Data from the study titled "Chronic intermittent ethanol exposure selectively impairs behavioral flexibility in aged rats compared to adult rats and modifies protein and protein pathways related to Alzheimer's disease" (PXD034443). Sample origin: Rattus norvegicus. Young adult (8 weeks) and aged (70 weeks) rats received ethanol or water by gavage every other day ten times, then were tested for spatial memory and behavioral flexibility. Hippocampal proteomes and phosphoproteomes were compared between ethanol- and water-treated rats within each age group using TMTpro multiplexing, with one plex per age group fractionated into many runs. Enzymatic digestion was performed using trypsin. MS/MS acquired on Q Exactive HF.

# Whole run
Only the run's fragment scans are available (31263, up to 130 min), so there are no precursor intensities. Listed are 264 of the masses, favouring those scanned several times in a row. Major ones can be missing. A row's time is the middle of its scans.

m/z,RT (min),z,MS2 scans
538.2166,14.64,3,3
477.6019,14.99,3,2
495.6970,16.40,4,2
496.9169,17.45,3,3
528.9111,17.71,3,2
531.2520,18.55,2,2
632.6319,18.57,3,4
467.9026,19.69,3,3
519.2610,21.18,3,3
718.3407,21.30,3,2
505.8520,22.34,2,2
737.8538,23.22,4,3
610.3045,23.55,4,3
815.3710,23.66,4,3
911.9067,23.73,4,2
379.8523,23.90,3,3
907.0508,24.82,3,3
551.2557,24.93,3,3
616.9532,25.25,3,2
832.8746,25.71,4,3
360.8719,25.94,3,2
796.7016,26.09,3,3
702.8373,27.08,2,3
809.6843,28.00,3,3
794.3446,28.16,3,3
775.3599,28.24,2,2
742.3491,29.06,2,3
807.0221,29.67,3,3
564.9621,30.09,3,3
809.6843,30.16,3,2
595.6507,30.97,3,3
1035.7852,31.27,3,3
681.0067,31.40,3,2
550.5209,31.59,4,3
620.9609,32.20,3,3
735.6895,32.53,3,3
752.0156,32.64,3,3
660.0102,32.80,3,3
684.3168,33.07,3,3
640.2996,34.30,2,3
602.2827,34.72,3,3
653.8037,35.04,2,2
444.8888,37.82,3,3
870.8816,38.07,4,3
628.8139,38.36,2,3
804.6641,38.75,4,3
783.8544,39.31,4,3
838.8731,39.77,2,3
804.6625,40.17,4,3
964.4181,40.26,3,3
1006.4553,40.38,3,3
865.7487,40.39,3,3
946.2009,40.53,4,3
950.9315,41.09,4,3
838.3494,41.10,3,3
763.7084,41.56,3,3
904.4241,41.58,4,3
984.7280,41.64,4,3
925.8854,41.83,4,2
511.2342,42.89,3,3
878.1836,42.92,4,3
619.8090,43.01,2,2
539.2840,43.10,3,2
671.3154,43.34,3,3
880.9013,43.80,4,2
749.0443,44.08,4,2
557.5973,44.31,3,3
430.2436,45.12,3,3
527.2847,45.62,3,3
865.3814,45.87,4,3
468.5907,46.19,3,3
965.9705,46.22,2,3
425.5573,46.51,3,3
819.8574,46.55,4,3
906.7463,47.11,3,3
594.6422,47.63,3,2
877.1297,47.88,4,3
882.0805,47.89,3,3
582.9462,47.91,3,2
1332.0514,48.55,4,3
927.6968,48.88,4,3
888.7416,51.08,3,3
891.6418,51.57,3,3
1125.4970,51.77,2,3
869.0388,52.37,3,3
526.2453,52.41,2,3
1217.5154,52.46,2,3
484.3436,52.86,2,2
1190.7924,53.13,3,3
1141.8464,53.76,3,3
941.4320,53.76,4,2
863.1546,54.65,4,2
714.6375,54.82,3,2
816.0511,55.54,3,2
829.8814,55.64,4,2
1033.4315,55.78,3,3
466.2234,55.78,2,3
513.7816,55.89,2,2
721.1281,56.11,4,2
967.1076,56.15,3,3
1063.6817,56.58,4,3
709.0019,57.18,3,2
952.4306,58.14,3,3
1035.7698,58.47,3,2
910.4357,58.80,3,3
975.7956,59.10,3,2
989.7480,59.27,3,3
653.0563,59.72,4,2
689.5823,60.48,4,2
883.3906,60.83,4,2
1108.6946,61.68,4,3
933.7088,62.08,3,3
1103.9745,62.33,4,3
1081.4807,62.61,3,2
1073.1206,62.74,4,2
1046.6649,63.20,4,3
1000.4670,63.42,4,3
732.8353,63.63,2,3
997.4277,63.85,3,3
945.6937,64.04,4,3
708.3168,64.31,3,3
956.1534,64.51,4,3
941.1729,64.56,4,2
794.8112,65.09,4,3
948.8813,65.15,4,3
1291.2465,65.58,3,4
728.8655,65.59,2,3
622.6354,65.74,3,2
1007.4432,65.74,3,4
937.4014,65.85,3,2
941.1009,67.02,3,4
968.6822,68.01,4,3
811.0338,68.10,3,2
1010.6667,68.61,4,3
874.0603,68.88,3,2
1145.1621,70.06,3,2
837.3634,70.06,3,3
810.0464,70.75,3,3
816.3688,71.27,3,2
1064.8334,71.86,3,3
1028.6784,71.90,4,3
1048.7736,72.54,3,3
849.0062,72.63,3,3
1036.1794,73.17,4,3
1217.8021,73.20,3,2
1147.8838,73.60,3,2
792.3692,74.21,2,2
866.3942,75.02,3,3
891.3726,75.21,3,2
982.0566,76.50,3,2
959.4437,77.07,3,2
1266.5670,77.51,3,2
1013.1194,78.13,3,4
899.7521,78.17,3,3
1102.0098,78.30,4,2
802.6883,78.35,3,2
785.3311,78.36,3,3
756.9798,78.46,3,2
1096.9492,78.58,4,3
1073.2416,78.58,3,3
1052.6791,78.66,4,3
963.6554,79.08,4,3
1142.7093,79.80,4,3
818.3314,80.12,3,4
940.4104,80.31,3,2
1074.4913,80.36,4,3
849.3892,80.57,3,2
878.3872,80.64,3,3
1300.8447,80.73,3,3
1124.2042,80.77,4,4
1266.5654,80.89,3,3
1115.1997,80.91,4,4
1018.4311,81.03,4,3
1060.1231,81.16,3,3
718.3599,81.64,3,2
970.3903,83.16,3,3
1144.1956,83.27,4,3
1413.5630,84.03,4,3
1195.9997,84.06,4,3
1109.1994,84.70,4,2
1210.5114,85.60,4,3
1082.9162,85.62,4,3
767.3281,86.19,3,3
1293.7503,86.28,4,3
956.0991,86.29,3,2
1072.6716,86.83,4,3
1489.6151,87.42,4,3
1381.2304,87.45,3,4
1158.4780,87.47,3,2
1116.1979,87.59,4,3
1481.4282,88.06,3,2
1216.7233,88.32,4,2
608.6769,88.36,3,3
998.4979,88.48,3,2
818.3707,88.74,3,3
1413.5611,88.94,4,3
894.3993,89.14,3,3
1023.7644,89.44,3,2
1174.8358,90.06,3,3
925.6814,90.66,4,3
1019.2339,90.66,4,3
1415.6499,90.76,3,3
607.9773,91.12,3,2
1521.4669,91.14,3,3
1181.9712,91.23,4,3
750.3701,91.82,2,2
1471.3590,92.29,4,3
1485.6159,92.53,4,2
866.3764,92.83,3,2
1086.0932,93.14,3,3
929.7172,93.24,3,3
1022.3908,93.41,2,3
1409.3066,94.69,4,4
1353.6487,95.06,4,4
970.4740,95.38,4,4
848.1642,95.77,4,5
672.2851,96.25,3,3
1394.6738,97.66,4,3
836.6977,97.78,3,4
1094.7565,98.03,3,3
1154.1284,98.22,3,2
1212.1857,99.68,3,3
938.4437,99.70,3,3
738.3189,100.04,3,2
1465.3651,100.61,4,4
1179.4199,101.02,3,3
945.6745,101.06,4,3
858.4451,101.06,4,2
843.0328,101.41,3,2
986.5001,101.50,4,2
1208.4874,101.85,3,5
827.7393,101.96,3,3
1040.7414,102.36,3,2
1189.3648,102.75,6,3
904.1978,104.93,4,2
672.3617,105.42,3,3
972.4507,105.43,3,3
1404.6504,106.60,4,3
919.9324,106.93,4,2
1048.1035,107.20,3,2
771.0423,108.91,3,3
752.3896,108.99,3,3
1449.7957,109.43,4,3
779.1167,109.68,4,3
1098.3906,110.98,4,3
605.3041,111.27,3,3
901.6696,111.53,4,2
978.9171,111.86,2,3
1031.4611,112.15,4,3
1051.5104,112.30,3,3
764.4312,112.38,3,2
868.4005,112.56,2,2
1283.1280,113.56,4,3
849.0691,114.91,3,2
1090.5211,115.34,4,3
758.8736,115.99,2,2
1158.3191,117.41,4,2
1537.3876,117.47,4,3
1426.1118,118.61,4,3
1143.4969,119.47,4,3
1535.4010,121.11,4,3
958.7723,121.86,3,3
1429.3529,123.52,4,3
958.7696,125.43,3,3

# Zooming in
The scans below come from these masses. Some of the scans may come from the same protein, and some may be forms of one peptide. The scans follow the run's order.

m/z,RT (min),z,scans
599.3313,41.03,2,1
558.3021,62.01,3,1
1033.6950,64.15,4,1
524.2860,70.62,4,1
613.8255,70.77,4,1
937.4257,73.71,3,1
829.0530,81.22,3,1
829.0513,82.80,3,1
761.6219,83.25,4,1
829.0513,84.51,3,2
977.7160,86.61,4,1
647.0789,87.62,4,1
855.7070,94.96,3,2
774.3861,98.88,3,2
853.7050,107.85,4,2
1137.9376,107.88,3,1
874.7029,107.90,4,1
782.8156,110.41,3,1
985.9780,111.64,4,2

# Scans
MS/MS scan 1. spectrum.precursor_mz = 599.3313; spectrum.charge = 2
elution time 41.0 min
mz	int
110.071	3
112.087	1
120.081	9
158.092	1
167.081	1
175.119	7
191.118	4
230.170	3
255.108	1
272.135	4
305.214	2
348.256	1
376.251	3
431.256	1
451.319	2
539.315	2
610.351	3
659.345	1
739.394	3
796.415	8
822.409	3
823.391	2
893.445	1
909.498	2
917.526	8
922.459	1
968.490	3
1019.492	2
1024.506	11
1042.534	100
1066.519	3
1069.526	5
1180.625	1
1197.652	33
Assignments: y1 +R 175.12; y6 659.35; y7 +Y 822.41; b1 +[TMTpro]-A 376.25; b2 +Y 539.32; b3 +A 610.35; b4 +E 739.39; b5 +G 796.42; b6 +I 909.50; y1-NH3 158.09; y2-NH3 272.14; a1 348.26; precursor 1197.65; imm. R-NH3 112.09; cleaved tag 305.21
Hits: {"[TMTpro]-AYAEGINR": "firm"}
Source protein: Citrate synthase, mitochondrial (Cs, Q8VHF5)

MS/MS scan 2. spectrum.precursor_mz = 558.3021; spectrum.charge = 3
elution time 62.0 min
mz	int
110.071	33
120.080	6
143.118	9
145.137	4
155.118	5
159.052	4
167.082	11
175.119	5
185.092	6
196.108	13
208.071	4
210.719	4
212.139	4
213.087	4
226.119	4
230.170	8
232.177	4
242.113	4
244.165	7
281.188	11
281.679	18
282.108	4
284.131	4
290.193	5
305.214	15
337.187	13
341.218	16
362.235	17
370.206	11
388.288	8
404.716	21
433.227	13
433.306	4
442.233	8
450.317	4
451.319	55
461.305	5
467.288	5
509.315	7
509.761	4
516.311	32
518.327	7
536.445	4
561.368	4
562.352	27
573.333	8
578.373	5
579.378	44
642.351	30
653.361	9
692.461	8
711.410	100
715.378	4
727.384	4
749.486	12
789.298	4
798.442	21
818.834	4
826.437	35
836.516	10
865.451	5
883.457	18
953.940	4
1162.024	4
Assignments: y1 +K[TMTpro] 451.32; y2 +Q 579.38; y2++ 290.19; y3 +L 692.46; y4 +G 749.49; y5 +S 836.52; y6++ +P 467.29; b1 +[TMTpro]-G 362.24; b3 +PG 516.31; b4 +G 573.33; y1-H2O 433.31; y2-H2O 561.37; y2-NH3 562.35; y2-NH3++ 281.68; b5-H3PO4 642.35; b7-H3PO4 826.44; b8-H3PO4 883.46; int. PS-H2O 167.08; int. PS 185.09; int. PSG 242.11; cleaved tag 305.21
Hits: {"[TMTpro]-GPGGS[Phospho]PSGLQK[TMTpro]": "firm"}
Source protein: Protein phosphatase 1 regulatory subunit 14A (Ppp1r14a, Q99MC0)

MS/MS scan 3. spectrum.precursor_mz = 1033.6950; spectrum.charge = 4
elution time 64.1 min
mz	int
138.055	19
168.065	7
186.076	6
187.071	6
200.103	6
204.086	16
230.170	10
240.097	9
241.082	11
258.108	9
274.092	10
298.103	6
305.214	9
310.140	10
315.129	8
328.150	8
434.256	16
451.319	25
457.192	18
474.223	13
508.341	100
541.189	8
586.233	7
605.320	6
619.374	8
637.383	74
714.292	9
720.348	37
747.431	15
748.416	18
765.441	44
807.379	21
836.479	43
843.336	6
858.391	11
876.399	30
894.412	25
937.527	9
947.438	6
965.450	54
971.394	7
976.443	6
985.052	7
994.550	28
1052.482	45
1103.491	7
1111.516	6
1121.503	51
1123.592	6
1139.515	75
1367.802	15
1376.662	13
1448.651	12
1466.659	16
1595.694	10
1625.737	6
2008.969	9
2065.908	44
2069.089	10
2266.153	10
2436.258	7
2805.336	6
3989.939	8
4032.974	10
Assignments: y1 +K[TMTpro] 451.32; y2 +G 508.34; y3 +E 637.38; y4 +Q 765.44; y5 +A 836.48; y6 +T 937.53; y7 +G 994.55; y8 +E 1123.59; b1 +[TMTpro]-E 434.26; b4 +GGG 605.32; b5 +D 720.35; b6 +S 807.38; b7 +S 894.41; b8 +A 965.45; b9 +S 1052.48; b10 +S 1139.52; b13 +PTE 1466.66; b14 +E 1595.69; y3-H2O 619.37; y4-H2O 747.43; y4-NH3 748.42; y13-H3PO4 1625.74; b7-H2O 876.40; b8-H2O 947.44; b10-H2O 1121.50; b13-H2O 1448.65; a10 1111.52; int. GE 187.07; int. AQ 200.10; int. EQ-H2O 240.10; int. EQ 258.11; int. PTE-H2O 310.14; int. EQG 315.13; int. PTE 328.15; int. PTEE 457.19; int. PTEEE 586.23; int. PTEEEQ 714.29; cleaved tag 305.21
Hits: {"[TMTpro]-EGGGDSSASSPTEEEQEQGEIS[Phospho]AC[Carbamidomethyl]SDEGTAQEGK[TMTpro]": "tentative", "[TMTpro]-EGGGDSSASSPTEEEQEQGEISAC[Carbamidomethyl]S[Phospho]DEGTAQEGK[TMTpro]": "tentative"}
The site of the modification is ambiguous.
Source protein: MARCKS-related protein (Marcksl1, Q9EPH2)

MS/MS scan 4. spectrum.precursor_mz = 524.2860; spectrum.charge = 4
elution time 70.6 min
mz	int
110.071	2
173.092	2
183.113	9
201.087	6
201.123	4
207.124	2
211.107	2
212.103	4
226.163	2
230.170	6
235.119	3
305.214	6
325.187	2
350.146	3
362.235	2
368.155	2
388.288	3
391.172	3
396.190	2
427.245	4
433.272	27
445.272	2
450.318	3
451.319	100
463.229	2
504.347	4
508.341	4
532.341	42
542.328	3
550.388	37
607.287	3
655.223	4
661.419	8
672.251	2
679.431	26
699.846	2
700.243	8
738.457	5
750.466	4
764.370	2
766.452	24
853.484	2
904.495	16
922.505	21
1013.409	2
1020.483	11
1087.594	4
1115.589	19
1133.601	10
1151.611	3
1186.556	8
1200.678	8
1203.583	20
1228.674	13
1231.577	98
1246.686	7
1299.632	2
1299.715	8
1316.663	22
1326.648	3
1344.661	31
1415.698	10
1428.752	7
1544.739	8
Assignments: y1 +K[TMTpro] 451.32; y1++ 226.16; y2 +V 550.39; y3 +E 679.43; y4 +A 750.47; b1 +[TMTpro]-G 362.24; b2 +A 433.27; b3 +V 532.34; b5 +PH 766.45; b6 +S 853.48; b6++ 427.25; b7 +S[Phospho] 1020.48; b9 +PN 1231.58; b10 +L 1344.66; b11 +A 1415.70; b12 +E 1544.74; y3-H2O 661.42; b7-H3PO4 922.51; b9-H3PO4 1133.60; b9-H2O++ 607.29; b10-H3PO4 1246.69; b10-H2O 1326.65; b11-NH3++ 699.85; a3 504.35; a5 738.46; a9 1203.58; a10 1316.66; int. AE-CO 173.09; int. AE 201.09; int. PH-CO 207.12; int. PN 212.10; int. PH 235.12; int. PNL 325.19; int. PHSS[Phospho]PN 700.24; imm. H 110.07; cleaved tag 305.21
Hits: {"[TMTpro]-GAVPHSS[Phospho]PNLAEVK[TMTpro]": "firm"}
Source protein: Protein deacetylase HDAC6 (Hdac6, A0A8I6GM68)

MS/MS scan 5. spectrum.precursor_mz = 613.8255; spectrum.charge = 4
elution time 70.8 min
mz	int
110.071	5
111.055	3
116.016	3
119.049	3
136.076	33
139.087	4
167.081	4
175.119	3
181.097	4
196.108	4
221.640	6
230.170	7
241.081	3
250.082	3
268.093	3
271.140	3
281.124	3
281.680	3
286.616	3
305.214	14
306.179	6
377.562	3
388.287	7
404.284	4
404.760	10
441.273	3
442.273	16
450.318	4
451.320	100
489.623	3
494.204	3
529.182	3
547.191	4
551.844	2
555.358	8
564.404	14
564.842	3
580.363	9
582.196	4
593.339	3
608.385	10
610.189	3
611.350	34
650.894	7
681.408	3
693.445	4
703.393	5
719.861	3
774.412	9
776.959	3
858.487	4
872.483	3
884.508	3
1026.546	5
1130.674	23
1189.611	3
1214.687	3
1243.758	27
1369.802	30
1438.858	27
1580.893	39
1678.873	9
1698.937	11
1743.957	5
Assignments: y1 +K[TMTpro] 451.32; y2 +C[Carbamidomethyl] 611.35; y2++ 306.18; y3 +Y 774.41; b1 +[TMTpro]-H 442.27; b1++ 221.64; b2 +I 555.36; b4++ +PR 404.76; b7 +PPQ 1130.67; b7+++ 377.56; b8 +L 1243.76; b9++ +G 650.89; b12 +S[Phospho]PN 1678.87; y2-H2O 593.34; b10-H3PO4 1369.80; b12-H3PO4 1580.89; b13-H3PO4 1743.96; b13-H3PO4++ 872.48; imm. H 110.07; imm. Y 136.08; cleaved tag 305.21
Hits: {"[TMTpro]-HIPRPPQLGS[Phospho]PNYC[Carbamidomethyl]K[TMTpro]": "firm"}
Source protein: Voltage-gated potassium channel KCNC1 (Kcnc1, P25122)

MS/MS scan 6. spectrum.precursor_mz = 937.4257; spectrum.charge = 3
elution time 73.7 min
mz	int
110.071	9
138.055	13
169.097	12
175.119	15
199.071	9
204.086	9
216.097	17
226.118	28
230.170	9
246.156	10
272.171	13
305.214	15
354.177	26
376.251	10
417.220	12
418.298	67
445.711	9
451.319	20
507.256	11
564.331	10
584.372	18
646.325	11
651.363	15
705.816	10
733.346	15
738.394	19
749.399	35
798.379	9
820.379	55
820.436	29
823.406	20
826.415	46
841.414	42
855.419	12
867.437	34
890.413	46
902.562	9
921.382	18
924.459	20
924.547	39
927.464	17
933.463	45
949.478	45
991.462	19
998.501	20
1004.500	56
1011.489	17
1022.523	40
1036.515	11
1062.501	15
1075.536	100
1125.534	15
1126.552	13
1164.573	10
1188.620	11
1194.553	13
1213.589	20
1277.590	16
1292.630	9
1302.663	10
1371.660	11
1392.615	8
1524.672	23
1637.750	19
Assignments: y1 +R 175.12; y2 +A 246.16; y6 733.35; y7 +S 820.38; y8 +L 933.46; y9 +A 1004.50; y10 +A 1075.54; y11 +I 1188.62; y12 +N 1302.66; b1 +[TMTpro]-A 376.25; b3 +ST 564.33; b4 +S 651.36; b5 +S 738.39; b6 +E 867.44; b7 +G 924.46; b8 +S 1011.49; b9 +N 1125.53; b10-H3PO4 1194.55; b13-H3PO4 1524.67; b14-H3PO4 1637.75; cleaved tag 305.21
Hits: {"[TMTpro]-ASTSSEGSNS[Phospho]TDNIAALSTEQEAR": "fair", "[TMTpro]-ASTSSEGSNST[Phospho]DNIAALSTEQEAR": "speculative"}
The site of the modification is ambiguous.
Source protein: NHS-like 2 (Nhsl2, A0ABK0LAX7)

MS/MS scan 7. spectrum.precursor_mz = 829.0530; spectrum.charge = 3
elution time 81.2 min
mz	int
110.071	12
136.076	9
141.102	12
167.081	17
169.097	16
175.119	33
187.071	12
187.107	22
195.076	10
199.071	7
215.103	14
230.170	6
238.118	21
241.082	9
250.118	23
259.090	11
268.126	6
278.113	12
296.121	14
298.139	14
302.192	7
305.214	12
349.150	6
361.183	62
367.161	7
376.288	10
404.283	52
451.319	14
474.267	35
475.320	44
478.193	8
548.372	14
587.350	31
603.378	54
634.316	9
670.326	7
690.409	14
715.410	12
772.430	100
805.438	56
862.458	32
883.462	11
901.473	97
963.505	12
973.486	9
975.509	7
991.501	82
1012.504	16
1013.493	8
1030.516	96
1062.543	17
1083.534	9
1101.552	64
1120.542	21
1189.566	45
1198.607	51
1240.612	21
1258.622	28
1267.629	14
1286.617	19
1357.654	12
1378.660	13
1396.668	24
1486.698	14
Assignments: y1 +R 175.12; y3 +GE 361.18; y4 +L 474.27; y5 +L 587.35; y6 +Q 715.41; y7 +G 772.43; y8 +E 901.47; y9 +E 1030.52; y10 +A 1101.55; y11 +P 1198.61; b1 +[TMTpro]-V 404.28; b2 +A 475.32; b3 +Q 603.38; b4 +S 690.41; b5 +D 805.44; b6 +G 862.46; b7 +E 991.50; b8 +E 1120.54; y8-H2O 883.46; y9-H2O 1012.50; y9-NH3 1013.49; y10-H2O 1083.53; y12-H3PO4 1267.63; y12-H3PO4++ 634.32; y13-H3PO4 1396.67; b7-H2O 973.49; b9-H3PO4 1189.57; b10-H3PO4 1286.62; b11-H3PO4 1357.65; b12-H3PO4 1486.70; a1 376.29; a7 963.51; int. PA-CO 141.10; int. PA 169.10; int. GE 187.07; int. PAE 298.14; cleaved tag 305.21
Hits: {"[TMTpro]-VAQSDGEES[Phospho]PAEEGQLLGER": "firm"}
Source protein: Protein transport protein Sec31A (Sec31a, Q9Z2Q1)

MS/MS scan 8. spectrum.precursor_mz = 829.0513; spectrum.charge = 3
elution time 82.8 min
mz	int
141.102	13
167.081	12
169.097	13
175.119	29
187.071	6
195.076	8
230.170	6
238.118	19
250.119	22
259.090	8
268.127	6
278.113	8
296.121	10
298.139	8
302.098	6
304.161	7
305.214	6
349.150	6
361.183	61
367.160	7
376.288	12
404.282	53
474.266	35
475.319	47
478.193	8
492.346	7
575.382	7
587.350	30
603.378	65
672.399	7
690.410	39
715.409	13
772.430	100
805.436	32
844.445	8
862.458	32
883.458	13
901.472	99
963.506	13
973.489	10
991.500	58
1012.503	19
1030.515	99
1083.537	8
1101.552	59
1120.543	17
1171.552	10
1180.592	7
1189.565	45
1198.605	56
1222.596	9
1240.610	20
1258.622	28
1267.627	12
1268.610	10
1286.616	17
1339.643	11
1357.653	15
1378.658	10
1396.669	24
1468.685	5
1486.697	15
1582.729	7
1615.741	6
The same precursor as scan 7, but 2 min later. Recurring here: scan 7's y4, y5, y6, y7, y8, y9, y10 and y11.
Assignments: y1 +R 175.12; y2 +E 304.16; y3 +G 361.18; y4 +L 474.27; y5 +L 587.35; y6 +Q 715.41; y7 +G 772.43; y8 +E 901.47; y9 +E 1030.52; y10 +A 1101.55; y11 +P 1198.61; b1 +[TMTpro]-V 404.28; b2 +A 475.32; b3 +Q 603.38; b4 +S 690.41; b5 +D 805.44; b6 +G 862.46; b7 +E 991.50; b8 +E 1120.54; y8-H2O 883.46; y9-H2O 1012.50; y10-H2O 1083.54; y11-H2O 1180.59; y12-H3PO4 1267.63; y13-H3PO4 1396.67; y15-H3PO4 1582.73; b4-H2O 672.40; b6-H2O 844.45; b7-H2O 973.49; b9-H3PO4 1189.57; b10-H3PO4 1286.62; b11-H3PO4 1357.65; b12-H3PO4 1486.70; b13-H3PO4 1615.74; a1 376.29; a3 575.38; a7 963.51; int. PA-CO 141.10; int. PA 169.10; int. GE 187.07; int. PAE 298.14; int. DGE 302.10; cleaved tag 305.21
Hits: {"[TMTpro]-VAQSDGEES[Phospho]PAEEGQLLGER": "firm"}
Source protein: Protein transport protein Sec31A (Sec31a, Q9Z2Q1)

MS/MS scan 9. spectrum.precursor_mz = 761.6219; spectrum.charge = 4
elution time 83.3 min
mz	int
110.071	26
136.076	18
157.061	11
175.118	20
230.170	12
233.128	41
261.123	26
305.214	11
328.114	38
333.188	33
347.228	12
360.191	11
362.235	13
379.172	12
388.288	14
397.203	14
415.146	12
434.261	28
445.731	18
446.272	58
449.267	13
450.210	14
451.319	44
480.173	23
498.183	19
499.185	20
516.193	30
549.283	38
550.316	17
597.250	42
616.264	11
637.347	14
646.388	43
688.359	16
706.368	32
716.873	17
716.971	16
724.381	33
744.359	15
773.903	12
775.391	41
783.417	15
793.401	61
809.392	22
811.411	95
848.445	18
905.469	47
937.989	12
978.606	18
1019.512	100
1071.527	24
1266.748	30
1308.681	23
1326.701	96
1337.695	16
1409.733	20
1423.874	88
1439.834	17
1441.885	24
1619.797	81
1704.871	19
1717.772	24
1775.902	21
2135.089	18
Assignments: y1 +R 175.12; y3 +GT 333.19; y4 +L 446.27; y6 +SI 646.39; y8 +SD 848.45; y9 +G 905.47; y10 +N 1019.51; y13 +PPI 1326.70; b1 +[TMTpro]-G 362.24; b2 +S 449.27; b3 +T 550.32; b4 +S 637.35; b5 +S 724.38; b6 +S 811.41; b8 +PY 1071.53; b14 1717.77; y13-H2O 1308.68; y14-H3PO4 1409.73; y15-H3PO4++ 773.90; y17-H3PO4 1704.87; y18-H3PO4 1775.90; y19-H3PO4++ 937.99; y21-H3PO4 2135.09; b5-H2O 706.37; b6-H2O 793.40; b14-H3PO4 1619.80; a6 783.42; int. PY-CO 233.13; int. PY 261.12; int. PYV 360.19; imm. H 110.07; imm. Y 136.08; cleaved tag 305.21
Hits: {"[TMTpro]-GSTSSSPYVAASHT[Phospho]PPINGSDSILGTR": "good", "[TMTpro]-GSTSSSPYVAAS[Phospho]HTPPINGSDSILGTR": "speculative"}
The site of the modification is ambiguous.
Source protein: Transcription factor 12 (Tcf12, P51514)

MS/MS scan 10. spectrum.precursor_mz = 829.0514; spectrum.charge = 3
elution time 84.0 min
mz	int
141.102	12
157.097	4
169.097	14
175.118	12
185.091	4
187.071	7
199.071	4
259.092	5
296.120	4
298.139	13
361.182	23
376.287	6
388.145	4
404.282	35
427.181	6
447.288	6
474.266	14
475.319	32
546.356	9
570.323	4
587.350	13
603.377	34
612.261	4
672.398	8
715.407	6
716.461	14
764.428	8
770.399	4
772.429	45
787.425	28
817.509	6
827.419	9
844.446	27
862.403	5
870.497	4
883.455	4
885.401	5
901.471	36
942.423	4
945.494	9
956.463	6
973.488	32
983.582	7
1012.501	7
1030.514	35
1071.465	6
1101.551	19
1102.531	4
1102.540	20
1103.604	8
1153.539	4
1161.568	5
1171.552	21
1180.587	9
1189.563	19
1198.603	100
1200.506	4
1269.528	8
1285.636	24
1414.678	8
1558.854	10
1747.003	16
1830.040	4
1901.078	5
Same precursor as scan 8. A modification may sit on another residue here, which would move the fragments between the two sites. The peaks in common include that scan's y4, y5, y6, y7, y8, y9, y10 and y11.
Assignments: y1 +R 175.12; y3 +GE 361.18; y4 +L 474.27; y5 +L 587.35; y6 +Q 715.41; y7 +G 772.43; y8 +E 901.47; y9 +E 1030.51; y10 +A 1101.55; y11 +P 1198.60; y12 +S 1285.64; y13 +E 1414.68; b1 +[TMTpro]-V 404.28; b2 +A 475.32; b3 +Q 603.38; b5 +S[Phospho]D 885.40; b6 +G 942.42; b7 +E 1071.47; b8 +E 1200.51; y5-NH3 570.32; y8-H2O 883.46; y9-H2O 1012.50; y11-H2O 1180.59; b4-H3PO4 672.40; b5-H3PO4 787.43; b6-H3PO4 844.45; b7-H3PO4 973.49; b8-H3PO4 1102.53; b9-H3PO4 1189.56; b9-H2O 1269.53; a1 376.29; int. PA-CO 141.10; int. SP-CO 157.10; int. PA 169.10; int. SP 185.09; int. GE 187.07; int. EE 259.09; int. PAE 298.14; int. PAEE 427.18; int. PAEEGQ 612.26
Hits: {"[TMTpro]-VAQS[Phospho]DGEESPAEEGQLLGER": "firm"}
Source protein: Protein transport protein Sec31A (Sec31a, Q9Z2Q1)

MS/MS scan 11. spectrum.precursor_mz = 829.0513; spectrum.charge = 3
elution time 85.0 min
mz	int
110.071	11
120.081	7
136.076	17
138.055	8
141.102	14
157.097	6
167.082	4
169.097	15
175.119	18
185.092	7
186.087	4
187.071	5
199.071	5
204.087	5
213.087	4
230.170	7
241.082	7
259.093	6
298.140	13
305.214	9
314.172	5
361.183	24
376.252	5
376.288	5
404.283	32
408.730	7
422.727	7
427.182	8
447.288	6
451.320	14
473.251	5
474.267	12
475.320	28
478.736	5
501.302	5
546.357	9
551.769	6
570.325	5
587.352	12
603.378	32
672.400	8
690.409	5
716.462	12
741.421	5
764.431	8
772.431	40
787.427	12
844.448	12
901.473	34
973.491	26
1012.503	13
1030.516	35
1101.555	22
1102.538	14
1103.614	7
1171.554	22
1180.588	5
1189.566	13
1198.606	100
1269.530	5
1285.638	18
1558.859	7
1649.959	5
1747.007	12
Same precursor as scan 8, but 2 min later. A modification may sit on another residue here, which would move the fragments between the two sites. Shared peaks include scan 8's y3, y4, y5, y7, y8, y9, y10 and y11.
Assignments: y1 +R 175.12; y3 +GE 361.18; y4 +L 474.27; y5 +L 587.35; y7 +GQ 772.43; y8 +E 901.47; y9 +E 1030.52; y10 +A 1101.56; y11 +P 1198.61; y12 +S 1285.64; b1 +[TMTpro]-V 404.28; b2 +A 475.32; b3 +Q 603.38; y5-NH3 570.33; y9-H2O 1012.50; y11-H2O 1180.59; b4-H3PO4 672.40; b5-H3PO4 787.43; b6-H3PO4 844.45; b7-H3PO4 973.49; b8-H3PO4 1102.54; b9-H3PO4 1189.57; b9-H2O 1269.53; a1 376.29; int. PA-CO 141.10; int. SP-CO 157.10; int. SP-H2O 167.08; int. PA 169.10; int. SP 185.09; int. GQ 186.09; int. GE 187.07; int. EE-H2O 241.08; int. EE 259.09; int. PAE 298.14; int. PAEE 427.18; cleaved tag 305.21
Hits: {"[TMTpro]-VAQS[Phospho]DGEESPAEEGQLLGER": "firm"}
Source protein: Protein transport protein Sec31A (Sec31a, Q9Z2Q1)

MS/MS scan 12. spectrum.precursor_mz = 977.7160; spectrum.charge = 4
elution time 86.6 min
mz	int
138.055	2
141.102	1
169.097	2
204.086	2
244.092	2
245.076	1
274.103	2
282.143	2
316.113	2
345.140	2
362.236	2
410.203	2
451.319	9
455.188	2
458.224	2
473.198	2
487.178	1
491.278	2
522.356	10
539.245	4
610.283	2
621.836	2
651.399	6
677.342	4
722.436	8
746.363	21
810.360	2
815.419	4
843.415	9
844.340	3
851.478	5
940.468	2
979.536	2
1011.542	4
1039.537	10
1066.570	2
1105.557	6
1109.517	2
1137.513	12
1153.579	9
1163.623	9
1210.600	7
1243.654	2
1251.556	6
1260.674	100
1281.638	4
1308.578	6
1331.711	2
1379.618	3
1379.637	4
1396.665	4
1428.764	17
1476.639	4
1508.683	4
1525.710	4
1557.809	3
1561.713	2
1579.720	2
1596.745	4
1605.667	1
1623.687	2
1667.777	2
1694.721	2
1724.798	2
Assignments: y1 +K[TMTpro] 451.32; y2 +A 522.36; y3 +E 651.40; y4 +A 722.44; y5 +E 851.48; y6 +Q 979.54; y7 +S 1066.57; y8 +P 1163.62; y9 +P 1260.67; y10 +A 1331.71; y11 +P 1428.76; y12 +E 1557.81; b1 +[TMTpro]-G 362.24; b2 +E 491.28; b4 +GE 677.34; b5 +S[Phospho] 844.34; b8 +PPV 1137.51; b9 +N 1251.56; b10 +G 1308.58; b11 +A 1379.62; b13 +DE 1623.69; b14 +A 1694.72; y9-NH3 1243.65; y9-H2O++ 621.84; b5-H3PO4 746.36; b6-H3PO4 843.42; b7-H3PO4 940.47; b8-H3PO4 1039.54; b9-H3PO4 1153.58; b10-H3PO4 1210.60; b11-H3PO4 1281.64; b12-H3PO4 1396.67; b12-H2O 1476.64; b13-H3PO4 1525.71; b13-H2O 1605.67; b14-H3PO4 1596.75; b15-H3PO4 1667.78; b16-H3PO4 1724.80; a8 1109.52; int. PA-CO 141.10; int. PA 169.10; int. GAD 244.09; int. DE 245.08; int. TGD 274.10; int. PPS 282.14; int. EGE 316.11; int. SQE 345.14; int. PPSQ 410.20; int. PPSQE 539.25; int. PPSQEA 610.28
Hits: {"[TMTpro]-GEGES[Phospho]PPVNGADEAAGATGDAIEPAPPSQEAEAK[TMTpro]": "firm"}
Source protein: MARCKS-related protein (Marcksl1, Q9EPH2)

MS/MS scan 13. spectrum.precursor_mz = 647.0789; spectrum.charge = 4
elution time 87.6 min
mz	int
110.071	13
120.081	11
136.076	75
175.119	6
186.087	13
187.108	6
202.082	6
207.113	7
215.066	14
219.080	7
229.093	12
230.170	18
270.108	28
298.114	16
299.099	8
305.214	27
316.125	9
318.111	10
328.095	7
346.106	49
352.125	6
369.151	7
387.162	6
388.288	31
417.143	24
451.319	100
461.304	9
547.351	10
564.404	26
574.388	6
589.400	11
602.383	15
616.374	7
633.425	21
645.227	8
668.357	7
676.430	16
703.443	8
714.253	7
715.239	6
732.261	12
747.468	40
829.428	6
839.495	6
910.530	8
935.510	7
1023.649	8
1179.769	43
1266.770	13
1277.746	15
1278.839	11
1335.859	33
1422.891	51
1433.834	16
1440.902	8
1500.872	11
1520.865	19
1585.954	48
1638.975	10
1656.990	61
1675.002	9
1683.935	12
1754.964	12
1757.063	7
Assignments: y1 +K[TMTpro] 451.32; y2 +L 564.40; y5 +K[TMTpro]NS[Phospho] 1277.75; y7 +GV 1433.83; y8 +S 1520.87; y9 +Y 1683.94; y10 +A 1754.96; y17+++ 829.43; b2 +[Acetyl]-GD 215.07; b3 +M 346.11; b4 +A 417.14; b6 +NN 645.23; b7 +S 732.26; y3-H3PO4 633.43; y4-H3PO4 747.47; y5-H3PO4 1179.77; y6-H3PO4 1278.84; y7-H3PO4 1335.86; y8-H3PO4 1422.89; y9-H3PO4 1585.95; y10-H3PO4 1656.99; b3-H2O 328.10; b7-H2O 714.25; b7-NH3 715.24; a3 318.11; int. AN 186.09; int. SV 187.11; int. NS 202.08; int. NN 229.09; int. NNS-H2O 298.11; int. NNS 316.13; int. ANNS 387.16; int. K[TMTpro]N 547.35; int. GVK[TMTpro] 589.40; int. SGVK[TMTpro] 676.43; int. GVK[TMTpro]N 703.44; imm. Y 136.08; cleaved tag 305.21
Hits: {"[Acetyl]-GDMANNSVAYSGVK[TMTpro]NS[Phospho]LK[TMTpro]": "firm"}
Source protein: Plasma membrane calcium-transporting ATPase 1 (Atp2b1, P11505)

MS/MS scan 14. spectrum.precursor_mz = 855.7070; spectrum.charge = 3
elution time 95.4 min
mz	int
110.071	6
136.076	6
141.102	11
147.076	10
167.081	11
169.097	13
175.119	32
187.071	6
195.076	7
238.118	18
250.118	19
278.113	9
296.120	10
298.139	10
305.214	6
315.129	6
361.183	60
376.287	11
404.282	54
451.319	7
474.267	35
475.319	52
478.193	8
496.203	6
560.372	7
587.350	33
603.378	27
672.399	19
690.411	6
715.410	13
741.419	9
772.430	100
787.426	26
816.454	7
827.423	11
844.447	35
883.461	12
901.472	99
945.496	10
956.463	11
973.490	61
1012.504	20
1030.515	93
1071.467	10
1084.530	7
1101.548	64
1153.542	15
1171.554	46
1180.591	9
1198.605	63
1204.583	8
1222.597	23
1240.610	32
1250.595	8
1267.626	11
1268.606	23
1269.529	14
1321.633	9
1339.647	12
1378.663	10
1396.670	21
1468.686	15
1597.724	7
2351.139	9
Relative to scan 7, the neutral mass is about 79.96 Da heavier. Recurring here: scan 7's y4, y5, y6, y7, y8, y9, y10 and y11. Shifted by that mass: that scan's b7 to 1071.47.
Assignments: y1 +R 175.12; y3 +GE 361.18; y4 +L 474.27; y5 +L 587.35; y6 +Q 715.41; y7 +G 772.43; y8 +E 901.47; y9 +E 1030.52; y10 +A 1101.55; y11 +P 1198.61; b1 +[TMTpro]-V 404.28; b2 +A 475.32; b3 +Q 603.38; b7 1071.47; y8-H2O 883.46; y9-H2O 1012.50; y10-NH3 1084.53; y11-H2O 1180.59; y12-H3PO4 1267.63; y13-H3PO4 1396.67; b4-H3PO4 672.40; b5-H3PO4 787.43; b6-H3PO4 844.45; b7-H3PO4 973.49; b9-H3PO4 1269.53; a1 376.29; int. PA-CO 141.10; int. PA 169.10; int. GE 187.07; int. PAE 298.14; int. EGQ 315.13; cleaved tag 305.21
Hits: {"[TMTpro]-VAQS[Phospho]DGEES[Phospho]PAEEGQLLGER": "firm"}
Source protein: Protein transport protein Sec31A (Sec31a, Q9Z2Q1)

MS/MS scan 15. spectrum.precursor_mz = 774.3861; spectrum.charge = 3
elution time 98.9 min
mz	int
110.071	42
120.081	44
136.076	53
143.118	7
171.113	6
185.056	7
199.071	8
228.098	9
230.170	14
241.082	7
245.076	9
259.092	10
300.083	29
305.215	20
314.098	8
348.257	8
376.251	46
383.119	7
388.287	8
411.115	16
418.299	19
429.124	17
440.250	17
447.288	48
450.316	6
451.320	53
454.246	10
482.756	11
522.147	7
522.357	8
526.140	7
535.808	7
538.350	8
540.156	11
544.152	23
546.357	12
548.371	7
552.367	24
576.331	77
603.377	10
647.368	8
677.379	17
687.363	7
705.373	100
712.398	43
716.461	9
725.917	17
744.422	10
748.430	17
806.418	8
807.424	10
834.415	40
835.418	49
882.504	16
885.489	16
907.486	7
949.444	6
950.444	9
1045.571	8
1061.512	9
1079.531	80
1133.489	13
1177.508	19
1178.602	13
Assignments: y1 +K[TMTpro] 451.32; y2 +T 552.37; y3 +C[Carbamidomethyl] 712.40; y5 +GI 882.50; y6 +Y 1045.57; b1 +[TMTpro]-I 418.30; b2 +Q 546.36; b7 1177.51; b4-H3PO4 744.42; b5-H3PO4 907.49; b7-H3PO4 1079.53; b8-H3PO4 1178.60; imm. Y 136.08; cleaved tag 305.22
Hits: {"[TMTpro]-IQES[Phospho]YGDVYGIC[Carbamidomethyl]TK[TMTpro]": "firm"}
Source protein: Plasma membrane calcium-transporting ATPase 1 (Atp2b1, P11505)

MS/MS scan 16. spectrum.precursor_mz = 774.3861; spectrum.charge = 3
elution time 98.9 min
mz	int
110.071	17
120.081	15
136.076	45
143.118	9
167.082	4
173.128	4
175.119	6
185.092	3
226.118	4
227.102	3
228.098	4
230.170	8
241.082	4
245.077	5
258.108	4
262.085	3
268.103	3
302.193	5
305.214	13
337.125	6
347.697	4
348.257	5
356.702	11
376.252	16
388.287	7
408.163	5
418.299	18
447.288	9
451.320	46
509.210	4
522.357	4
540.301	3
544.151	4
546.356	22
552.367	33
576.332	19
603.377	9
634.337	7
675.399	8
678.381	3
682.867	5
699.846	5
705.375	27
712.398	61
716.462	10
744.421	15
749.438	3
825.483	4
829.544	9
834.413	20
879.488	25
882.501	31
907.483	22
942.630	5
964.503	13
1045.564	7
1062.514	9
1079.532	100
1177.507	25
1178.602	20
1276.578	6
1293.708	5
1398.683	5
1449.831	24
Same precursor as scan 15 and at about the same time. Shared peaks include scan 15's b1, b2, b7, y1, y2, y3, y5 and y6.
Assignments: y1 +K[TMTpro] 451.32; y2 +T 552.37; y3 +C[Carbamidomethyl] 712.40; y3++ 356.70; y4 +I 825.48; y5 +G 882.50; y6 +Y 1045.56; b1 +[TMTpro]-I 418.30; b2 +Q 546.36; b3 +E 675.40; b7 1177.51; b8 +V 1276.58; y3-H2O++ 347.70; b4-H3PO4 744.42; b5-H3PO4 907.48; b6-H3PO4 964.50; b7-H3PO4 1079.53; b8-H3PO4 1178.60; b10-H3PO4 1398.68; int. QE 258.11; int. C[Carbamidomethyl]T 262.09; imm. Y 136.08; cleaved tag 305.21
Hits: {"[TMTpro]-IQES[Phospho]YGDVYGIC[Carbamidomethyl]TK[TMTpro]": "firm"}
Source protein: Plasma membrane calcium-transporting ATPase 1 (Atp2b1, P11505)

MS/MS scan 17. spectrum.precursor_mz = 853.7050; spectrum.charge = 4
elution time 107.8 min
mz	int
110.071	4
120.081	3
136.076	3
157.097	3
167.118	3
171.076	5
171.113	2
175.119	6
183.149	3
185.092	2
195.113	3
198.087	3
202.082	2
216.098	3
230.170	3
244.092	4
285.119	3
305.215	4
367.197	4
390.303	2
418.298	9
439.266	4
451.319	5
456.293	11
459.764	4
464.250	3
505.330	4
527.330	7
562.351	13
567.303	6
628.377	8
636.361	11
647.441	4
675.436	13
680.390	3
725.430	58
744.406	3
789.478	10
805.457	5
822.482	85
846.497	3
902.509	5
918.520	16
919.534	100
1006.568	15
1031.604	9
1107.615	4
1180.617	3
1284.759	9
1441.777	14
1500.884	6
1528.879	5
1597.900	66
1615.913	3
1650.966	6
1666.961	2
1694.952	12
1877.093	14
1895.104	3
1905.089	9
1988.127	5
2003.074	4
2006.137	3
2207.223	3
Assignments: y1 +R 175.12; y4 +PLA 456.29; y5 +A 527.33; y6 +T 628.38; y7 +P 725.43; y8 +P 822.48; y9 +P 919.53; y10 +S 1006.57; y11 +T 1107.62; b1 +[TMTpro]-L 418.30; b2 +S 505.33; b3 +G 562.35; b4 +I 675.44; b5 +N 789.48; b6 +E 918.52; b7 +I 1031.60; b9 +PR 1284.76; b11 +PF 1528.88; b15 2003.07; y4-NH3 439.27; y8-NH3 805.46; y9-NH3 902.51; b12-H3PO4 1597.90; b13-H3PO4 1694.95; b15-H3PO4 1905.09; b16-H3PO4 2006.14; b18-H3PO4 2207.22; a1 390.30; a4 647.44; a11 1500.88; int. SP-CO 157.10; int. PP-CO 167.12; int. GI 171.11; int. SP 185.09; int. PP 195.11; int. NT-H2O 198.09; int. SN 202.08; int. NT 216.10; int. NE 244.09; int. PPTA 367.20; int. PPPTA 464.25; imm. F 120.08; cleaved tag 305.22
Hits: {"[TMTpro]-LSGINEIPRPFS[Phospho]PPITSNTSPPPTAPLAR": "good", "[TMTpro]-LSGINEIPRPFSPPITS[Phospho]NTSPPPTAPLAR": "speculative", "[TMTpro]-LSGINEIPRPFSPPIT[Phospho]SNTSPPPTAPLAR": "speculative"}
The site of the modification is ambiguous.
Source protein: F-BAR domain only protein 2 (Fcho2, D3ZYR1)

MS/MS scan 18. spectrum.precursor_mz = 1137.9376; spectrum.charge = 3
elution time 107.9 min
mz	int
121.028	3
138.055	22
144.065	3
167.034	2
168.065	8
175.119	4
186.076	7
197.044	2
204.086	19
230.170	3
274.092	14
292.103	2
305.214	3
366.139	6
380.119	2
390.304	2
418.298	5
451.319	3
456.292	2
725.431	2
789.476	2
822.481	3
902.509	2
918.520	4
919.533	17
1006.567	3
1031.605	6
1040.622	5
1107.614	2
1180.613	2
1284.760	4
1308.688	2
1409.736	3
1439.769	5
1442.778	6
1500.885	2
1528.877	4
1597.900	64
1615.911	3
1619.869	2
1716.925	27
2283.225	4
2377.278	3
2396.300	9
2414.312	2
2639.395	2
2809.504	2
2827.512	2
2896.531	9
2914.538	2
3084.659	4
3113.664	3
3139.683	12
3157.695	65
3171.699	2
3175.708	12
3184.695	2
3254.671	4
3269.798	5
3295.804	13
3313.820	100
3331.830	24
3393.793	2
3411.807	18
Same neutral mass as scan 17, in a different charge state and at about the same time. Shared peaks include that scan's b11, y1, y4, y7, y8, y9, y10 and y11.
Assignments: y1 +R 175.12; y4 +PLA 456.29; y7 +PTA 725.43; y8 +P 822.48; y9 +P 919.53; y10 +S 1006.57; y11 +T 1107.61; y13 +SN 1308.69; y14 +T 1409.74; y16 +PI 1619.87; y17 +P 1716.93; b1 +[TMTpro]-L 418.30; b5 789.48; b6 +E 918.52; b7 +I 1031.61; b9 +PR 1284.76; b11 +PF 1528.88; y9-NH3 902.51; y22-H3PO4 2283.23; y23-H3PO4 2396.30; y25-H3PO4 2639.40; y27-H3PO4 2809.50; y28-H3PO4 2896.53; b12-H3PO4 1597.90; b28-H3PO4 3139.68; a1 390.30; a11 1500.89; precursor 3411.81; cleaved tag 305.21
Hits: {"[TMTpro]-LSGINEIPRPFS[Phospho]PPITSNTSPPPTAPLAR": "firm"}
Source protein: F-BAR domain only protein 2 (Fcho2, D3ZYR1)

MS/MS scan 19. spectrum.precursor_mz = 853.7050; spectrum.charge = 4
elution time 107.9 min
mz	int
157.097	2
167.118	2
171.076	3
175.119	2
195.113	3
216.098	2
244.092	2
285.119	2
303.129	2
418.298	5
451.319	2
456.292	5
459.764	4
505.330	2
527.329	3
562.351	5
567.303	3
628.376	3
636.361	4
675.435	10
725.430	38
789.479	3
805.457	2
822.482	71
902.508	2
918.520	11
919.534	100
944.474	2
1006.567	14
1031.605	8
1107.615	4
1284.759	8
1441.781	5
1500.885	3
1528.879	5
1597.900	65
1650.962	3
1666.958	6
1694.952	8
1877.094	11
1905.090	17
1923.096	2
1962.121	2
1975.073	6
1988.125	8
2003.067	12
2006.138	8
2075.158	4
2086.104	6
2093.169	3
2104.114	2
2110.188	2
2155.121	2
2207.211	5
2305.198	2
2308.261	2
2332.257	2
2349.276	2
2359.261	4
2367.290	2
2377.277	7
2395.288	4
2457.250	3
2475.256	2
Same precursor as scan 17 and at about the same time. Shared peaks include that scan's y4, y5, y6, y7, y8, y9, y10 and y11.
Assignments: y1 +R 175.12; y4 +PLA 456.29; y5 +A 527.33; y6 +T 628.38; y7 +P 725.43; y8 +P 822.48; y9 +P 919.53; y10 +S 1006.57; y11 +T 1107.62; b1 +[TMTpro]-L 418.30; b2 +S 505.33; b3 +G 562.35; b4 +I 675.44; b5 +N 789.48; b6 +E 918.52; b7 +I 1031.61; b9 +PR 1284.76; b11 +PF 1528.88; b15 2003.07; b16 +T 2104.11; b18 +SN 2305.20; y8-NH3 805.46; y9-NH3 902.51; b12-H3PO4 1597.90; b13-H3PO4 1694.95; b15-H3PO4 1905.09; b16-H3PO4 2006.14; b16-H2O 2086.10; b17-H3PO4 2093.17; b18-H3PO4 2207.21; b19-H3PO4 2308.26; b20-H3PO4 2395.29; b20-H2O 2475.26; a11 1500.89; a15 1975.07; int. PP-CO 167.12; int. PP 195.11; int. NT 216.10; int. NE 244.09; int. TSN-H2O 285.12; int. TSN 303.13
Hits: {"[TMTpro]-LSGINEIPRPFS[Phospho]PPITSNTSPPPTAPLAR": "firm"}
Source protein: F-BAR domain only protein 2 (Fcho2, D3ZYR1)

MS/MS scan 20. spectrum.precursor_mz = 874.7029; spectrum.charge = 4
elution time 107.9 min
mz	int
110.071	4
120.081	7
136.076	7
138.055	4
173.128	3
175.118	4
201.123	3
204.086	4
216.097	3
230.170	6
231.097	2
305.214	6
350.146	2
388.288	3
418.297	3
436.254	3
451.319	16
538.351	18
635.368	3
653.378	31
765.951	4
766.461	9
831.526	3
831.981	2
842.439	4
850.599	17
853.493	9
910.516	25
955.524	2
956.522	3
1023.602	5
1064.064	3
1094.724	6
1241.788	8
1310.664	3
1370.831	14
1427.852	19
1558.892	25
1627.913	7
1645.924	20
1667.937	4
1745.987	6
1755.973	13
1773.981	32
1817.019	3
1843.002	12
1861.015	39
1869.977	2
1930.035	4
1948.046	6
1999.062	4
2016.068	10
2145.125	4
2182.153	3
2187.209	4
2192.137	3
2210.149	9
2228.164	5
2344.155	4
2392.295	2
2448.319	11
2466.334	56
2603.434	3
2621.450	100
Assignments: y1 +K[TMTpro] 451.32; y2 +S 538.35; y3 +N[Deamidated] 653.38; y4 +L 766.46; y5 +S 853.49; y6 +G 910.52; y7 +I 1023.60; b1 +[TMTpro]-L 418.30; b2 +K[TMTpro] 850.60; b4 +PF 1094.72; b5 +F 1241.79; b6 +E 1370.83; b7 +G 1427.85; b8 +M 1558.89; b9 +S 1645.92; b10 +Q 1773.98; b11 +S 1861.02; b12 +S 1948.05; b15 +S[Phospho]QT 2344.16; y3-H2O 635.37; b9-H2O 1627.91; b10-H2O 1755.97; b11-H2O 1843.00; b12-H2O 1930.04; b14-H3PO4 2145.13; a10 1745.99; int. SL-CO 173.13; int. SL 201.12; int. SQ 216.10; int. TE 231.10; imm. F 120.08; cleaved tag 305.21
Hits: {"[TMTpro]-LK[TMTpro]PFFEGMSQSSS[Phospho]QTEIGSLN[Deamidated]SK[TMTpro]": "good"}
Source protein: Phosphofurin acidic cluster sorting protein 1 (Pacs1, O88588)

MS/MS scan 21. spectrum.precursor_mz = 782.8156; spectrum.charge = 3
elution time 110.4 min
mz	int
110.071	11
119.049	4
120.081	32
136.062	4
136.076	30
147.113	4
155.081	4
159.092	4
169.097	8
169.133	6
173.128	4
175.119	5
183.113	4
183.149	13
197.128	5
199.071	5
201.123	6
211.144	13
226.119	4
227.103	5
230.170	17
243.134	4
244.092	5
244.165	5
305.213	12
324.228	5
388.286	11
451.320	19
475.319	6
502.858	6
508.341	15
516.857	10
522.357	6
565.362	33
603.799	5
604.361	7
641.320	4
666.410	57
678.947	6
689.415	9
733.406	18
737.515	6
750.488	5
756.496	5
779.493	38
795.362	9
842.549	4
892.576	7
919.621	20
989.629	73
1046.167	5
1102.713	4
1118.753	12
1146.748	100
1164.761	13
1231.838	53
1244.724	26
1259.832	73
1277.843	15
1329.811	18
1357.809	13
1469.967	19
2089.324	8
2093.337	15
Assignments: y1 +K[TMTpro] 451.32; y2 +G 508.34; y3 +G 565.36; y4 +T 666.41; y5 +I 779.49; y6 +I 892.58; y7 +P 989.63; y8 +I 1102.71; b1 +[TMTpro]-K[TMTpro] 737.52; b5 1244.72; b6 +I 1357.81; b3-H3PO4 919.62; b4-H3PO4++ 516.86; b5-H3PO4 1146.75; b6-H3PO4 1259.83; b7-H3PO4++ 678.95; b8-H3PO4 1469.97; b10-H3PO4++ 842.55; a6 1329.81; int. IP-CO 183.15; int. IP 211.14; int. IPI 324.23; cleaved tag 305.21
Hits: {"[TMTpro]-K[TMTpro]LS[Phospho]LNIPIITGGK[TMTpro]": "firm"}
Source protein: Ras-specific guanine nucleotide-releasing factor 1 (Rasgrf1, P28818)

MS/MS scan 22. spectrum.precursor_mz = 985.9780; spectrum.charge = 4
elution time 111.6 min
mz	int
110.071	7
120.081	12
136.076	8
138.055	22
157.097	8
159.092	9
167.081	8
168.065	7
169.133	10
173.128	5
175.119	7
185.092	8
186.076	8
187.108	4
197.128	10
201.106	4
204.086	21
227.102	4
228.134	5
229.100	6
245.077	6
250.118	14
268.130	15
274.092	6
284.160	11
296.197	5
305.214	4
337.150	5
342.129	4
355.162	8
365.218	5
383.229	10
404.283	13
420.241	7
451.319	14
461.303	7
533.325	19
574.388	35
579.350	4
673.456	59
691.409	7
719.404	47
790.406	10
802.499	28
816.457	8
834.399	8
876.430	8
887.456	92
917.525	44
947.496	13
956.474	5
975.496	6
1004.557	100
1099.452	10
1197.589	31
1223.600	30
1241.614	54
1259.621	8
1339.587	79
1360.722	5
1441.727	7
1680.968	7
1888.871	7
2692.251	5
Assignments: y1 +R 175.12; y8 790.41; y9 +P 887.46; y13 1339.59; b1 +[TMTpro]-V 404.28; b2 +G 461.30; b3 +L 574.39; b4 +V 673.46; b5 +E 802.50; b6 +D 917.53; b7 +S 1004.56; b11 1360.72; y10-H3PO4 956.47; y13-H3PO4 1241.61; y15-H3PO4 1441.73; b17-H2O 1888.87; int. SP-CO 157.10; int. SP-H2O 167.08; int. PV-CO 169.13; int. SP 185.09; int. VS 187.11; int. PV 197.13; int. ED 245.08; int. SPV 284.16; int. PVV 296.20; int. SPVV 383.23; cleaved tag 305.21
Hits: {"[TMTpro]-VGLVEDSPSTAGDGDDSPVVSLTVPSTS[Phospho]PPSSSGLSR": "good"}
Source protein: Phosphofurin acidic cluster sorting protein 1 (Pacs1, O88588)

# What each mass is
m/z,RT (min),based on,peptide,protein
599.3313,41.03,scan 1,[TMTpro]-AYAEGINR,Cs
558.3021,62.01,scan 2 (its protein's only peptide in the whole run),[TMTpro]-GPGGS[Phospho]PSGLQK[TMTpro],Ppp1r14a (rests on one peptide)
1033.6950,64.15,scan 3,[TMTpro]-EGGGDSSASSPTEEEQEQGEIS[Phospho]AC[Carbamidomethyl]SDEGTAQEGK[TMTpro] (site uncertain),Marcksl1
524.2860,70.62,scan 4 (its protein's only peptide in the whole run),[TMTpro]-GAVPHSS[Phospho]PNLAEVK[TMTpro],Hdac6 (rests on one peptide)
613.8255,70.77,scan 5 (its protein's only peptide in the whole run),[TMTpro]-HIPRPPQLGS[Phospho]PNYC[Carbamidomethyl]K[TMTpro],Kcnc1 (rests on one peptide)
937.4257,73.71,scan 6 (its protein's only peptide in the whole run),[TMTpro]-ASTSSEGSNS[Phospho]TDNIAALSTEQEAR (site uncertain),Nhsl2 (rests on one peptide)
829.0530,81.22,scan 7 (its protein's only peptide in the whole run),[TMTpro]-VAQSDGEES[Phospho]PAEEGQLLGER,Sec31a (rests on one peptide)
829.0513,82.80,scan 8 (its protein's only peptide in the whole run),[TMTpro]-VAQSDGEES[Phospho]PAEEGQLLGER,Sec31a (rests on one peptide)
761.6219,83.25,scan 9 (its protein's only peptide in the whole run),[TMTpro]-GSTSSSPYVAASHT[Phospho]PPINGSDSILGTR (site uncertain),Tcf12 (rests on one peptide)
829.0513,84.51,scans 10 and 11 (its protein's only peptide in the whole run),[TMTpro]-VAQS[Phospho]DGEESPAEEGQLLGER,Sec31a (rests on one peptide)
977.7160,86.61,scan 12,[TMTpro]-GEGES[Phospho]PPVNGADEAAGATGDAIEPAPPSQEAEAK[TMTpro],Marcksl1
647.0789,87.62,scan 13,[Acetyl]-GDMANNSVAYSGVK[TMTpro]NS[Phospho]LK[TMTpro],Atp2b1
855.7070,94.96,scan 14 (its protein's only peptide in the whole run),[TMTpro]-VAQS[Phospho]DGEES[Phospho]PAEEGQLLGER,Sec31a (rests on one peptide)
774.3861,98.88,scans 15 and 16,[TMTpro]-IQES[Phospho]YGDVYGIC[Carbamidomethyl]TK[TMTpro],Atp2b1
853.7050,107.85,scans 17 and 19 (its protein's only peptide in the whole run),[TMTpro]-LSGINEIPRPFS[Phospho]PPITSNTSPPPTAPLAR,Fcho2 (rests on one peptide)
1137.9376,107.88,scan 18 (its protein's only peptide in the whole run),[TMTpro]-LSGINEIPRPFS[Phospho]PPITSNTSPPPTAPLAR,Fcho2 (rests on one peptide)
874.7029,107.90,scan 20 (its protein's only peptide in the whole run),[TMTpro]-LK[TMTpro]PFFEGMSQSSS[Phospho]QTEIGSLN[Deamidated]SK[TMTpro],Pacs1 (rests on one peptide)
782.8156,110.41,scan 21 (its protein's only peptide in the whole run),[TMTpro]-K[TMTpro]LS[Phospho]LNIPIITGGK[TMTpro],Rasgrf1 (rests on one peptide)
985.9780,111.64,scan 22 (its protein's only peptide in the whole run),[TMTpro]-VGLVEDSPSTAGDGDDSPVVSLTVPSTS[Phospho]PPSSSGLSR,Pacs1 (rests on one peptide)

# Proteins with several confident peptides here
- Scans 3 and 12: 2 peptides of MARCKS-related protein (Marcksl1, Q9EPH2). These scans cover residues 44-77 and 111-144 of its 199 residues.
- Scans 13, 15 and 16: 2 peptides of Plasma membrane calcium-transporting ATPase 1 (Atp2b1, P11505). These scans cover residues 2-19 and 49-62 of its 1220 residues.
- Scans 20 and 22: 2 peptides of Phosphofurin acidic cluster sorting protein 1 (Pacs1, O88588). These scans cover residues 397-419 and 752-788 of its 961 residues.